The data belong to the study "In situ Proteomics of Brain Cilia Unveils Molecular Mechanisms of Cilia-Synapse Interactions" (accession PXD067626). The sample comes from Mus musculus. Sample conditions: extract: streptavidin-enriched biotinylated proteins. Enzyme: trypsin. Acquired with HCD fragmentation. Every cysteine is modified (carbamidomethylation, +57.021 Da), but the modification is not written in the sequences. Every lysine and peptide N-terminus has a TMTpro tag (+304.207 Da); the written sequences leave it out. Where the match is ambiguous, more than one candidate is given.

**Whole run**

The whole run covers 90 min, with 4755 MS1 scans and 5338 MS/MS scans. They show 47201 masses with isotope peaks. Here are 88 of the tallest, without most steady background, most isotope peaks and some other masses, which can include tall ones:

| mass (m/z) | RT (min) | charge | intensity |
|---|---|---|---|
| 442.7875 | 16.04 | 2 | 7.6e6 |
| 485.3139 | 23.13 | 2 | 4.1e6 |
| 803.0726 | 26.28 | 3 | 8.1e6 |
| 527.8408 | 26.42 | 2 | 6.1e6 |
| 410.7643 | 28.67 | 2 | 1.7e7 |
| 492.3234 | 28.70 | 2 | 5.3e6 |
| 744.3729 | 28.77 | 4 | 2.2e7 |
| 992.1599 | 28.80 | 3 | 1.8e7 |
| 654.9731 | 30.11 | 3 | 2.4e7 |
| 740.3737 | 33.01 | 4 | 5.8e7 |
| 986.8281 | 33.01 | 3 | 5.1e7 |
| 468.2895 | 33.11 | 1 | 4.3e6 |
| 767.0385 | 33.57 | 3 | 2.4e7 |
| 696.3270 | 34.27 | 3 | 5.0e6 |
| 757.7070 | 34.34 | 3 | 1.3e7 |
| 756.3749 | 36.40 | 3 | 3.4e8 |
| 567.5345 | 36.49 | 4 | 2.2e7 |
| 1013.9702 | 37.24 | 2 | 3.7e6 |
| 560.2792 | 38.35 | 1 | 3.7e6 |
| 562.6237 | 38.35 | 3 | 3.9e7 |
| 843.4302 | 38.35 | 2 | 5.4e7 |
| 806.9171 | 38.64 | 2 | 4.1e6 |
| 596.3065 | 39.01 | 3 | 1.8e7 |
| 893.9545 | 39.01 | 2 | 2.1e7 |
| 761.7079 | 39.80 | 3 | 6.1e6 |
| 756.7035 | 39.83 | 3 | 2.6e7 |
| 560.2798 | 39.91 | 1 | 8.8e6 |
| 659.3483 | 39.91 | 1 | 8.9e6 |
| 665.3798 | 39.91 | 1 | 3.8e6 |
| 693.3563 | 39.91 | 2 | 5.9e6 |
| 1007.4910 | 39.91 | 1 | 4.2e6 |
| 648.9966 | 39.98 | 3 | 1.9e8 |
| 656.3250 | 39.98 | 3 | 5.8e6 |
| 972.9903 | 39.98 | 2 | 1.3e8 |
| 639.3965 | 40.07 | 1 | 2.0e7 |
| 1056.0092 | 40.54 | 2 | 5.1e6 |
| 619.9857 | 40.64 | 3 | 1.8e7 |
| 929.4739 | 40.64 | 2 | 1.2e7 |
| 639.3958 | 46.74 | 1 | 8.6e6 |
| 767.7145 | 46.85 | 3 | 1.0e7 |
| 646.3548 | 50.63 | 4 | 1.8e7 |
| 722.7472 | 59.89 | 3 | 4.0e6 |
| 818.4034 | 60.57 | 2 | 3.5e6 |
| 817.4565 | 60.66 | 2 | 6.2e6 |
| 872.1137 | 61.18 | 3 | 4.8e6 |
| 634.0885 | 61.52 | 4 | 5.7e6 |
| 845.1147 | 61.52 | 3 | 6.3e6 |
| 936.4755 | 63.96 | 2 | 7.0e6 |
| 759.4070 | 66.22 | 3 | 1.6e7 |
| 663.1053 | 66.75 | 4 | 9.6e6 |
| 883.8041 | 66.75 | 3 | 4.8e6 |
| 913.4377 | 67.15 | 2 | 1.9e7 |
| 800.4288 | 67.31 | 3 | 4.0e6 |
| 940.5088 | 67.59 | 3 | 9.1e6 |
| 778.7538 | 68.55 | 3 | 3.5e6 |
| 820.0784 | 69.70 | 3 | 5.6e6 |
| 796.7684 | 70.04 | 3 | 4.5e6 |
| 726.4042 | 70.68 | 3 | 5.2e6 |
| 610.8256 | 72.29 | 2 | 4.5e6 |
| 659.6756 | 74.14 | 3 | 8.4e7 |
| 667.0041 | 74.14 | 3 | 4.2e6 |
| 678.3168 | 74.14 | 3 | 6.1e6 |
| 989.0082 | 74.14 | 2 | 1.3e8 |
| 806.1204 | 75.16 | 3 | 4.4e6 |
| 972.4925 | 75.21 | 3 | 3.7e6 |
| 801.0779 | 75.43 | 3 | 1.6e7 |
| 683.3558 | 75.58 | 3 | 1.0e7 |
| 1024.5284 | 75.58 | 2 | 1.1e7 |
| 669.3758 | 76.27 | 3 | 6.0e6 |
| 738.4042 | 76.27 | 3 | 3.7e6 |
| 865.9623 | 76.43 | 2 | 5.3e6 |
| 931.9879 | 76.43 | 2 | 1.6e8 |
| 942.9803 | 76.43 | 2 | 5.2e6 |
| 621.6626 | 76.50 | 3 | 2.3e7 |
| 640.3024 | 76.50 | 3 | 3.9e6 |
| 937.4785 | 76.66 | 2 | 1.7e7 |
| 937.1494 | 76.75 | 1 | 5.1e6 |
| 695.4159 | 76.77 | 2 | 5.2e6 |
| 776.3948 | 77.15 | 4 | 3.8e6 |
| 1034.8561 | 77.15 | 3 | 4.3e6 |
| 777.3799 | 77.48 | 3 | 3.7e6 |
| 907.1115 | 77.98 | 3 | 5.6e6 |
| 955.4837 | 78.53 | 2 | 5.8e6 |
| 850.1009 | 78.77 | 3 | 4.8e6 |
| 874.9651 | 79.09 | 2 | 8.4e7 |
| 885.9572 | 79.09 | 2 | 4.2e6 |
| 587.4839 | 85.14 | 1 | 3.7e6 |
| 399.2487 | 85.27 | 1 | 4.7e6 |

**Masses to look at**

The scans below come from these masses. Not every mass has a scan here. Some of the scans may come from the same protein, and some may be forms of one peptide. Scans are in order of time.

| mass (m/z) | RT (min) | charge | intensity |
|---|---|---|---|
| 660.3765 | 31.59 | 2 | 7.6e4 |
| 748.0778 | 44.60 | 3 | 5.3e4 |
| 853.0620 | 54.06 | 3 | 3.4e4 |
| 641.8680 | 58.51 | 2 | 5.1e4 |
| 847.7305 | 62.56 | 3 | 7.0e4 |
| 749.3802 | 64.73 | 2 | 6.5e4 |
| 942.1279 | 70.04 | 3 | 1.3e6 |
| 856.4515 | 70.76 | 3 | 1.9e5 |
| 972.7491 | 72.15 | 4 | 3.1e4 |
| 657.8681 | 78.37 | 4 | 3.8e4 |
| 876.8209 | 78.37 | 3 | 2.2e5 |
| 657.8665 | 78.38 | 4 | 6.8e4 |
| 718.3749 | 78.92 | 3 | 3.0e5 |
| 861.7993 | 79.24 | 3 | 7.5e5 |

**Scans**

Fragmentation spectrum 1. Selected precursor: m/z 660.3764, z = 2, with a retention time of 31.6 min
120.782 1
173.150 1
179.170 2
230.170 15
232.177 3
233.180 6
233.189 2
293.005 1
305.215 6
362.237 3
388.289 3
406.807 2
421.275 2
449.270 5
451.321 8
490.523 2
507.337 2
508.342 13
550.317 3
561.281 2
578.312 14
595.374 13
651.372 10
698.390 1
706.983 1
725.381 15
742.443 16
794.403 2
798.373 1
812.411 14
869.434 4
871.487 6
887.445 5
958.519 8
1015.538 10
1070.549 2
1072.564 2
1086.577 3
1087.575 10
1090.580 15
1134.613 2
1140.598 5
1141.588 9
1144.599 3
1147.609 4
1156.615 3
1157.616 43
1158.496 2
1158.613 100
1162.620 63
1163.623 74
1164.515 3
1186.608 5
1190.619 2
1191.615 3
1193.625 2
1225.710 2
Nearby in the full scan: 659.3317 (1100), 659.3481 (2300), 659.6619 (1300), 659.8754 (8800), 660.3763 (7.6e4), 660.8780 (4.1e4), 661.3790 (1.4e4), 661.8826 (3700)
Assignment: GSEFSGK, very high, 99%
Protein: Receptor-type tyrosine-protein phosphatase zeta (Ptprz1, B9EKR1)
Annotated peaks: 451.321 y1, 508.342 y2, 595.374 y3, 742.443 y4, 871.487 y5, 958.519 y6, 362.237 b1, 449.270 b2, 578.312 b3, 725.381 b4, 812.411 b5, 869.434 b6, 794.403 b5-H2O, 421.275 a2, 550.317 a3, 651.372 parent-H2O(2+), 305.215 tag ion

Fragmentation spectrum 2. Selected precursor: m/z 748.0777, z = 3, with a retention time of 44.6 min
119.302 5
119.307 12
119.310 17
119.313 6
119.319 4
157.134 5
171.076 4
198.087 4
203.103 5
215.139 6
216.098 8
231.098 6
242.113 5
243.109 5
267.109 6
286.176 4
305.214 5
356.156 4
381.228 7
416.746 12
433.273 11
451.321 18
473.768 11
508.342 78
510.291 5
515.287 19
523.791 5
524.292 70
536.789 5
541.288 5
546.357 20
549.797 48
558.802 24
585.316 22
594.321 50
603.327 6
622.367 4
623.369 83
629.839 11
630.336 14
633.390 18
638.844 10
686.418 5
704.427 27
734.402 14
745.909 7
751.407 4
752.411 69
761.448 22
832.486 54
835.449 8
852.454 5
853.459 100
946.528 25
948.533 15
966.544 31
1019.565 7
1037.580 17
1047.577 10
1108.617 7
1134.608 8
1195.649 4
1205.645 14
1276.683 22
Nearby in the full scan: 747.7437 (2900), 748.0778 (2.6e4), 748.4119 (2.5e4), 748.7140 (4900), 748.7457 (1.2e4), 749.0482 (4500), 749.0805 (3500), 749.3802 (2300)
Assignment: QLSAGANTSAALTEDGK, very high, 99%
Protein: X-linked retinitis pigmentosa GTPase regulator (Rpgr, Q9R0X5)
Annotated peaks: 451.321 y1, 508.342 y2, 623.369 y3, 752.411 y4, 853.459 y5, 966.544 y6, 1037.580 y7, 1108.617 y8, 1195.649 y9, 433.273 b1, 546.357 b2, 633.390 b3, 704.427 b4, 761.448 b5, 832.486 b6, 946.528 b7, 1047.577 b8, 1134.608 b9, 1205.645 b10, 1276.683 b11, 734.402 y4-H2O, 835.449 y5-H2O, 948.533 y6-H2O, 1019.565 y7-H2O, 510.291 y7-H2O(2+), 686.418 b4-H2O, 198.087 int NT-H2O, 203.103 int TE-CO, 215.139 int LT, 216.098 int NT, 231.098 int TE, 243.109 int GAN, 286.176 int ALT, 305.214 tag ion

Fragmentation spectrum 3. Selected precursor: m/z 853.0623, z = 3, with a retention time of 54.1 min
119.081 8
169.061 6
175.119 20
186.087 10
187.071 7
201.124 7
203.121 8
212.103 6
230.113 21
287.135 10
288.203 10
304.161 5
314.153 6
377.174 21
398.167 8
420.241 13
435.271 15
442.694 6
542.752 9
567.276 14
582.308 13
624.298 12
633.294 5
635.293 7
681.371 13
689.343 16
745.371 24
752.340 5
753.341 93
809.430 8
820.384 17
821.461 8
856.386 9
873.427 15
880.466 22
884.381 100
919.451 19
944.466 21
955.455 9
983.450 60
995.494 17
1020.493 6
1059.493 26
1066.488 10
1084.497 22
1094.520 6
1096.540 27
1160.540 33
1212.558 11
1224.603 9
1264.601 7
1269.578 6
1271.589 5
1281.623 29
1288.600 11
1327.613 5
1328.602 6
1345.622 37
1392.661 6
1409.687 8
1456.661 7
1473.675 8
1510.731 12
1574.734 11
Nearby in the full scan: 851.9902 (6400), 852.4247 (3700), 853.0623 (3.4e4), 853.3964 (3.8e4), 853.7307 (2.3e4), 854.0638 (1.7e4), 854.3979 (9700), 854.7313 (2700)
Assignment: DM[Oxidation]GEMVTQGQTDAQYM[Oxidation]FLR, very high, 99%
Protein: Spectrin beta chain, non-erythrocytic 1 (Sptbn1, Q62261)
Annotated peaks: 175.119 y1, 288.203 y2, 435.271 y3, 582.308 y4, 745.371 y5, 873.427 y6, 944.466 y7, 1059.493 y8, 1160.540 y9, 1288.600 y10, 1345.622 y11, 1473.675 y12, 1574.734 y13, 420.241 b1, 567.276 b2, 624.298 b3, 753.341 b4, 884.381 b5, 983.450 b6, 1084.497 b7, 1212.558 b8, 1269.578 b9, 681.371 y5-CH4SO, 809.430 y6-CH4SO, 880.466 y7-CH4SO, 995.494 y8-CH4SO, 1096.540 y9-CH4SO, 1224.603 y10-CH4SO, 1281.623 y11-CH4SO, 1327.613 y11-H2O, 1328.602 y11-NH3, 1409.687 y12-CH4SO, 1456.661 y12-NH3, 1510.731 y13-CH4SO, 689.343 b4-CH4SO, 820.384 b5-CH4SO, 919.451 b6-CH4SO, 1020.493 b7-CH4SO, 1066.488 b7-H2O, 856.386 a5, 955.455 a6, 169.061 int GE-H2O, 186.087 int QG, 187.071 int GE, 201.124 int VT, 212.103 int TQ-H2O, 230.113 int TQ, 287.135 int TQG

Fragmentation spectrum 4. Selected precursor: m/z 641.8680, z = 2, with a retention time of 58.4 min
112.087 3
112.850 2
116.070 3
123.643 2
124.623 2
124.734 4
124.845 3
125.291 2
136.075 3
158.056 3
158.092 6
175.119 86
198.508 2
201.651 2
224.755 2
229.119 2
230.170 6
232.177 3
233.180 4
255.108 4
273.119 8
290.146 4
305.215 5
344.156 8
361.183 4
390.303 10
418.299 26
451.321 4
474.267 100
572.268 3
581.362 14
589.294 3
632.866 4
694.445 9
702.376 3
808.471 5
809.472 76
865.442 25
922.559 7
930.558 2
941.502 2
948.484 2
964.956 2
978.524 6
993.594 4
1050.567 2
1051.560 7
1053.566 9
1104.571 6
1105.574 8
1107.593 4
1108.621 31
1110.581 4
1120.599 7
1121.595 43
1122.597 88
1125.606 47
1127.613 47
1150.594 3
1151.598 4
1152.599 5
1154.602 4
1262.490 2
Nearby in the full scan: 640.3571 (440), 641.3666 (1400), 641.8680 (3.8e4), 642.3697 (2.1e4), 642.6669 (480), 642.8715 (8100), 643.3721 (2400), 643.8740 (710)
Assignment: IYIDIADR, very high, 99%
Protein: Phosphatidylinositol transfer protein alpha isoform (Pitpna, P53810)
Annotated peaks: 175.119 y1, 290.146 y2, 361.183 y3, 474.267 y4, 589.294 y5, 702.376 y6, 865.442 y7, 418.299 b1, 581.362 b2, 694.445 b3, 809.472 b4, 922.559 b5, 993.594 b6, 1108.621 b7, 158.092 y1-NH3, 273.119 y2-NH3, 344.156 y3-NH3, 572.268 y5-NH3, 390.303 a1, 632.866 parent-H2O(2+), 229.119 int ID, 112.087 immonium R-NH3, 136.075 immonium Y, 305.215 tag ion

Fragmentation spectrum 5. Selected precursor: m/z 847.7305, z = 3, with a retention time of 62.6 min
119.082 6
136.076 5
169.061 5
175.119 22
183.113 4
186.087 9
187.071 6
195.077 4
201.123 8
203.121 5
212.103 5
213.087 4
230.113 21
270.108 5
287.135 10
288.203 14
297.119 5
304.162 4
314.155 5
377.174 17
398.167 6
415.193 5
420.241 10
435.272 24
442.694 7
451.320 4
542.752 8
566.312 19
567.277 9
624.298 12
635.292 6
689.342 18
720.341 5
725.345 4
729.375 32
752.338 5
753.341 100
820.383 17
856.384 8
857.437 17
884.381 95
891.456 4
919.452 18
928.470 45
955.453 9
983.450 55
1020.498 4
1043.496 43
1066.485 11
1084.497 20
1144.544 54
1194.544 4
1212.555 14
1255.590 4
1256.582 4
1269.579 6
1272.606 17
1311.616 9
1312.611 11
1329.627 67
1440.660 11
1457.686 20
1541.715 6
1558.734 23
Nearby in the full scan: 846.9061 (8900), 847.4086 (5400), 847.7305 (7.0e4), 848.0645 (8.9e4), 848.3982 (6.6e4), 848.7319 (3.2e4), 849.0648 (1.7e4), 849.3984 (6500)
Compared with scan 3, this peptide measures about 16.00 Da lighter. Shared peaks include scan 3's b5, b6, b7, b8, b9, y1, y2 and y3. Moved by the same mass: scan 3's y4 to 566.312, y5 to 729.375, y6 to 857.437, y7 to 928.470, y8 to 1043.496.
Assignment: DM[Oxidation]GEMVTQGQTDAQYMFLR, very high, 99%
Protein: Spectrin beta chain, non-erythrocytic 1 (Sptbn1, Q62261)
Annotated peaks: 175.119 y1, 288.203 y2, 435.272 y3, 566.312 y4, 729.375 y5, 857.437 y6, 928.470 y7, 1043.496 y8, 1144.544 y9, 1272.606 y10, 1329.627 y11, 1457.686 y12, 1558.734 y13, 420.241 b1, 567.277 b2, 624.298 b3, 753.341 b4, 884.381 b5, 983.450 b6, 1084.497 b7, 1212.555 b8, 1269.579 b9, 1311.616 y11-H2O, 1440.660 y12-NH3, 720.341 y12-H2O(2+), 1541.715 y13-NH3, 689.342 b4-CH4SO, 820.383 b5-CH4SO, 919.452 b6-CH4SO, 1020.498 b7-CH4SO, 1066.485 b7-H2O, 1194.544 b8-H2O, 725.345 a4, 856.384 a5, 955.453 a6, 169.061 int GE-H2O, 183.113 int VT-H2O, 186.087 int QG, 187.071 int GE, 201.123 int VT, 212.103 int TQ-H2O, 230.113 int TQ, 287.135 int TQG, 415.193 int TQGQ, 136.076 immonium Y, 1312.611 y11-H2O+i

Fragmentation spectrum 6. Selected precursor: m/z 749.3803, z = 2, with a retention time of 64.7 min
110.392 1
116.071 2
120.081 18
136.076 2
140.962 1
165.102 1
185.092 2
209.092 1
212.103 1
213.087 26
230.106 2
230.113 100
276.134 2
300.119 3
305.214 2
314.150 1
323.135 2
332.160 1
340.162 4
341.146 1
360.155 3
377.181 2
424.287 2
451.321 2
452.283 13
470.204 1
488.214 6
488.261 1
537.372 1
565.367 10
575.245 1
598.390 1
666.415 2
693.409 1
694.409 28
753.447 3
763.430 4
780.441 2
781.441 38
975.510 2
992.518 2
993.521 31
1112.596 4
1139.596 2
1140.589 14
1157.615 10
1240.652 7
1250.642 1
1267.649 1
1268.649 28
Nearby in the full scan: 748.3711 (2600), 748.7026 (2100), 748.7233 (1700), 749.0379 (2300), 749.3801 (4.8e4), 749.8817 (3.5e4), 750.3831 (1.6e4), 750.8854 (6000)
Assignment: FLESPDFQPN, very high, 99%
Protein: Serine/threonine-protein phosphatase 2A 56 kDa regulatory subunit (Ppp2r5d, Q7TNL5)
Annotated peaks: 230.113 y2, 452.283 b1, 565.367 b2, 694.409 b3, 781.441 b4, 993.521 b6, 1140.589 b7, 1268.649 b8, 212.103 y2-H2O, 213.087 y2-NH3, 340.162 y3-H2O, 341.146 y3-NH3, 488.214 y4-NH3, 763.430 b4-H2O, 975.510 b6-H2O, 1250.642 b8-H2O, 424.287 a1, 537.372 a2, 666.415 a3, 753.447 a4, 1112.596 a7, 1240.652 a8, 185.092 int SP, 276.134 int FQ, 300.119 int SPD, 360.155 int PDF, 120.081 immonium F, 305.214 tag ion

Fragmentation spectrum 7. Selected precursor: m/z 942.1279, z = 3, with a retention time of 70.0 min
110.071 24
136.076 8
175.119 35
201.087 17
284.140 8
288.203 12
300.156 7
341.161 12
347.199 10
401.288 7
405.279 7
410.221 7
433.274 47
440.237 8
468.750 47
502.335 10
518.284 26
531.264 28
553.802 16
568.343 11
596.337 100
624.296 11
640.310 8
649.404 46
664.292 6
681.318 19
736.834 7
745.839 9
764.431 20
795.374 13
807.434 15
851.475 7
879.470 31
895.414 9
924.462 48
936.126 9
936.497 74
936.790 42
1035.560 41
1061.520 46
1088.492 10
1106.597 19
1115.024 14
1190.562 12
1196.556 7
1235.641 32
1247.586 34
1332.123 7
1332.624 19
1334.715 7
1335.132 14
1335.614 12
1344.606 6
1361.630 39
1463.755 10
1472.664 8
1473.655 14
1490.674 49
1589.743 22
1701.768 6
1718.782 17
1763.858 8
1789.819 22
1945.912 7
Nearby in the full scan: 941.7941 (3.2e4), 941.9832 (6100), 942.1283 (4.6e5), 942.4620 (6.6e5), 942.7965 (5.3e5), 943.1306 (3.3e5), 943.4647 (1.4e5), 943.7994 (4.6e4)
Assignment: QYPWGVAEVENGEHCDFTILR, very high, 99%
Protein: Septin-7 (Septin7, O55131)
Annotated peaks: 175.119 y1, 288.203 y2, 401.288 y3, 502.335 y4, 649.404 y5, 764.431 y6, 924.462 y7, 1061.520 y8, 531.264 y8(2+), 1190.562 y9, 1247.586 y10, 624.296 y10(2+), 1361.630 y11, 681.318 y11(2+), 1490.674 y12, 745.839 y12(2+), 1589.743 y13, 795.374 y13(2+), 1718.782 y14, 1789.819 y15, 895.414 y15(2+), 1945.912 y17, 1115.024 y19(2+), 1196.556 y20(2+), 433.274 b1, 596.337 b2, 879.470 b4, 936.497 b5, 1035.560 b6, 1106.597 b7, 1235.641 b8, 1334.715 b9, 1463.755 b10, 1763.858 b13, 1088.492 b16(2+), 1344.606 y11-NH3, 1472.664 y12-H2O, 1473.655 y12-NH3, 736.834 y12-H2O(2+), 1701.768 y14-NH3, 405.279 a1, 568.343 a2, 851.475 a4, 936.126 parent-H2O(3+), 201.087 int AE, 284.140 int PW, 300.156 int VAE, 341.161 int PWG, 640.310 int PWGVAE, 110.071 immonium H, 136.076 immonium Y

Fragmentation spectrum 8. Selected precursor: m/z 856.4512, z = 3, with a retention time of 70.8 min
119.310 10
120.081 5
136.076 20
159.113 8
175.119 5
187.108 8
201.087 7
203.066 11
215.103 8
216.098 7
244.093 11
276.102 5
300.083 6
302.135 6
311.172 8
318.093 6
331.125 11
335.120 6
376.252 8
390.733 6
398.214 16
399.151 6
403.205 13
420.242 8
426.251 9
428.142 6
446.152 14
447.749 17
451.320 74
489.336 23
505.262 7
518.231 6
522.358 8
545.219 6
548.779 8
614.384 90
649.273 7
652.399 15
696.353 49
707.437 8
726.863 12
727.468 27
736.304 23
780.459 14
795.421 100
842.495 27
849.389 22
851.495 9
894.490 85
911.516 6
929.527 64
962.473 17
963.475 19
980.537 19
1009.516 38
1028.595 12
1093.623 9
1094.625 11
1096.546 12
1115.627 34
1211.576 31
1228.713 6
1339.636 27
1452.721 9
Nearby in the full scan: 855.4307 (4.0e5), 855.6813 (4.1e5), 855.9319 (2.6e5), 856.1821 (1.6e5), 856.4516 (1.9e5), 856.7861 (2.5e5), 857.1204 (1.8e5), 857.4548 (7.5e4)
Assignment: DFEVVDSDQISVSDLYK, very high, 99%
Protein: Dedicator of cytokinesis protein 3 (Dock3, Q8CIQ7)
Annotated peaks: 451.320 y1, 614.384 y2, 727.468 y3, 842.495 y4, 929.527 y5, 1028.595 y6, 1115.627 y7, 1228.713 y8, 420.242 b1, 696.353 b3, 795.421 b4, 894.490 b5, 1009.516 b6, 1096.546 b7, 1211.576 b8, 1339.636 b9, 1452.721 b10, 911.516 y5-H2O, 159.113 int SV-CO, 187.108 int SV, 203.066 int DS, 215.103 int VD, 216.098 int DQ-CO, 244.093 int DQ, 300.083 int DSD-H2O, 302.135 int VDS, 318.093 int DSD, 331.125 int SDQ, 446.152 int DSDQ, 120.081 immonium F, 136.076 immonium Y

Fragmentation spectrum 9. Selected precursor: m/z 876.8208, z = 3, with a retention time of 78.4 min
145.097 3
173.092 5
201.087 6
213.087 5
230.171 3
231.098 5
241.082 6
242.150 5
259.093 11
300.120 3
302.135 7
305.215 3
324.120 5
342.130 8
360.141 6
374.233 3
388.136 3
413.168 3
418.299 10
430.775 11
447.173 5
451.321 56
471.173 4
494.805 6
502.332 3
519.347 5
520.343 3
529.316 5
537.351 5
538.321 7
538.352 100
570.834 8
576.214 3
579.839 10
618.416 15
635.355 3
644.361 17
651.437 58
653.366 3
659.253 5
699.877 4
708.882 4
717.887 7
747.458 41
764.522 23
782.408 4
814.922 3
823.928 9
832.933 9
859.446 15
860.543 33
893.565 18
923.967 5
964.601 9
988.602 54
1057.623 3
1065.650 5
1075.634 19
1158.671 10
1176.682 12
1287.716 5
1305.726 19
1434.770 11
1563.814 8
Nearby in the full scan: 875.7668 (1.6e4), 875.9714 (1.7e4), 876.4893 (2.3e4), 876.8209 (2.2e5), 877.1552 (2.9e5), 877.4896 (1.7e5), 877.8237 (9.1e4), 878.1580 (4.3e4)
Assignment: ITVELQSTEEETAELLSK, very high, 99%
Protein: Inositol polyphosphate 1-phosphatase (Inpp1, P49442)
Annotated peaks: 451.321 y1, 538.352 y2, 651.437 y3, 764.522 y4, 893.565 y5, 964.601 y6, 1065.650 y7, 418.299 b1, 519.347 b2, 618.416 b3, 747.458 b4, 860.543 b5, 988.602 b6, 1075.634 b7, 1176.682 b8, 1305.726 b9, 1434.770 b10, 1563.814 b11, 520.343 y2-H2O, 653.366 y9-H2O(2+), 717.887 y10-H2O(2+), 1057.623 b7-H2O, 1158.671 b8-H2O, 1287.716 b9-H2O, 145.097 int TA-CO, 173.092 int TA, 201.087 int AE, 213.087 int TE-H2O, 231.098 int TE, 241.082 int EE-H2O, 242.150 int LQ, 259.093 int EE, 302.135 int ETA, 342.130 int TEE-H2O, 360.141 int TEE, 388.136 int EEE, 447.173 int STEE, 305.215 tag ion

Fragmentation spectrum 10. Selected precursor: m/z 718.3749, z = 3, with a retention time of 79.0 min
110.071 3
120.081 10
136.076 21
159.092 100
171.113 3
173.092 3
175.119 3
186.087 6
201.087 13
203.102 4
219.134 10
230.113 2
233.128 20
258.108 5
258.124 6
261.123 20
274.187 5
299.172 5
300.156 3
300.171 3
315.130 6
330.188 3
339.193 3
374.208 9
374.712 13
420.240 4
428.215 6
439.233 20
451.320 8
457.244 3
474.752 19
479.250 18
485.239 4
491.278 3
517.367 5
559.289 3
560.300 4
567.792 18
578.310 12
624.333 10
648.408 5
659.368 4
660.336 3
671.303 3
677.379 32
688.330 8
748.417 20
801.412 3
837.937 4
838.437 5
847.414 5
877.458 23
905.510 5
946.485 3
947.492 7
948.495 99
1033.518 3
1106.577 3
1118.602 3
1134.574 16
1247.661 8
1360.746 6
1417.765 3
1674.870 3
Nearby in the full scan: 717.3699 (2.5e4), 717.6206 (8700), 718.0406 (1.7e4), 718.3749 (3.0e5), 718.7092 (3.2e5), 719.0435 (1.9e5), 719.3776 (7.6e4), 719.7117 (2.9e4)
Assignment: DASVAEAWLLGQEPYLS, very high, 99%
Protein: Spectrin beta chain, non-erythrocytic 1 (Sptbn1, Q62261)
Annotated peaks: 219.134 y2, 479.250 y4, 420.240 b1, 491.278 b2, 578.310 b3, 677.379 b4, 748.417 b5, 877.458 b6, 948.495 b7, 1134.574 b8, 1247.661 b9, 1360.746 b10, 1417.765 b11, 1674.870 b13, 560.300 b3-H2O, 659.368 b4-H2O, 1106.577 a8, 171.113 int VA, 173.092 int AE-CO, 186.087 int GQ, 201.087 int AE, 230.113 int QE-CO, 233.128 int PY-CO, 258.108 int QE, 258.124 int AW, 261.123 int PY, 299.172 int LGQ, 300.156 int VAE, 300.171 int WL, 315.130 int GQE, 374.208 int PYL, 428.215 int LGQE, 136.076 immonium Y, 159.092 immonium W

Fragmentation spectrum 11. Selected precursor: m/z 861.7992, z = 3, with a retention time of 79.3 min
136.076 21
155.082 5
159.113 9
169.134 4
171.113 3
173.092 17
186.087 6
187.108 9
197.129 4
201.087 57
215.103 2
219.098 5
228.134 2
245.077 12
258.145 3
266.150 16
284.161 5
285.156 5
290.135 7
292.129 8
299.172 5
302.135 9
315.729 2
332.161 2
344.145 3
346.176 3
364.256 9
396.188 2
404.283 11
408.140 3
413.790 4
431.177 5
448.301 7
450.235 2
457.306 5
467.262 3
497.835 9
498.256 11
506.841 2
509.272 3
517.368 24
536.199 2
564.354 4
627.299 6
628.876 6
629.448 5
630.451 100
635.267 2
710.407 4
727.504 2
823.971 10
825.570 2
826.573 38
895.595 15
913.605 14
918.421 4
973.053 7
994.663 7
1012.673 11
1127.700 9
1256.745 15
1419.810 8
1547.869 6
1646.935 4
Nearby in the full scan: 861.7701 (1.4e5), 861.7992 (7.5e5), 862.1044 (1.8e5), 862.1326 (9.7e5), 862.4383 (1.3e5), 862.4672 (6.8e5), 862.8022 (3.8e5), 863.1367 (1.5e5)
Assignment: VILPVSVDEYQVGQLYSVAEA, very high, 99%
Protein: Phosphatidylinositol transfer protein alpha isoform (Pitpna, P53810)
Annotated peaks: 219.098 y2, 290.135 y3, 404.283 b1, 517.368 b2, 630.451 b3, 727.504 b4, 826.573 b5, 913.605 b6, 1012.673 b7, 1127.700 b8, 1256.745 b9, 1419.810 b10, 1547.869 b11, 1646.935 b12, 201.087 y2-H2O, 895.595 b6-H2O, 994.663 b7-H2O, 159.113 int VS-CO, 169.134 int PV-CO, 171.113 int VA, 186.087 int GQ, 187.108 int VS, 197.129 int PV, 215.103 int VD, 228.134 int QV, 245.077 int DE, 258.145 int SVA, 266.150 int PVS-H2O, 284.161 int PVS, 285.156 int QVG, 292.129 int YQ, 299.172 int GQL, 302.135 int SVD, 344.145 int VDE, 408.140 int DEY, 431.177 int SVDE, 498.256 int PVSVD, 536.199 int DEYQ, 627.299 int PVSVDE, 136.076 immonium Y

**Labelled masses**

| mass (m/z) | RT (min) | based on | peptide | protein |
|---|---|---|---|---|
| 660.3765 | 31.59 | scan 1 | GSEFSGK | Ptprz1 |
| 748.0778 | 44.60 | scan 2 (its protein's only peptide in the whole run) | QLSAGANTSAALTEDGK | Rpgr (rests on one peptide) |
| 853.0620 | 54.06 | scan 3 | DM[Oxidation]GEMVTQGQTDAQYM[Oxidation]FLR | Sptbn1 |
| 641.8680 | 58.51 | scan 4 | IYIDIADR | Pitpna |
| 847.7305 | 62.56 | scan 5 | DM[Oxidation]GEMVTQGQTDAQYMFLR | Sptbn1 |
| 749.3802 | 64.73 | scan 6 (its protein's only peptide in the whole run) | FLESPDFQPN | Ppp2r5d (rests on one peptide) |
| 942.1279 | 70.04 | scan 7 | QYPWGVAEVENGEHCDFTILR | Septin7 |
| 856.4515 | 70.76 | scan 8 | DFEVVDSDQISVSDLYK | Dock3 |
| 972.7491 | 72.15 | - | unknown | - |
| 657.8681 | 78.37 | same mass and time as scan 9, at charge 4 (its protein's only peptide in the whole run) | ITVELQSTEEETAELLSK | Inpp1 (rests on one peptide) |
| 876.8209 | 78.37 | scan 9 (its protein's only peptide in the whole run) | ITVELQSTEEETAELLSK | Inpp1 (rests on one peptide) |
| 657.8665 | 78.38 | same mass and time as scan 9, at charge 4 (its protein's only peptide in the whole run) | ITVELQSTEEETAELLSK | Inpp1 (rests on one peptide) |
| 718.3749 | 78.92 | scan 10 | DASVAEAWLLGQEPYLS | Sptbn1 |
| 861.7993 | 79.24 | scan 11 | VILPVSVDEYQVGQLYSVAEA | Pitpna |

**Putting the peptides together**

- Scans 3, 5 and 10: 2 peptides of Spectrin beta chain, non-erythrocytic 1 (Sptbn1, Q62261). These scans cover residues 1123-1141 and 2025-2041 of its 2363 residues.
- Scans 4 and 11: 2 peptides of Phosphatidylinositol transfer protein alpha isoform (Pitpna, P53810). These scans cover residues 9-29 and 140-147 of its 271 residues.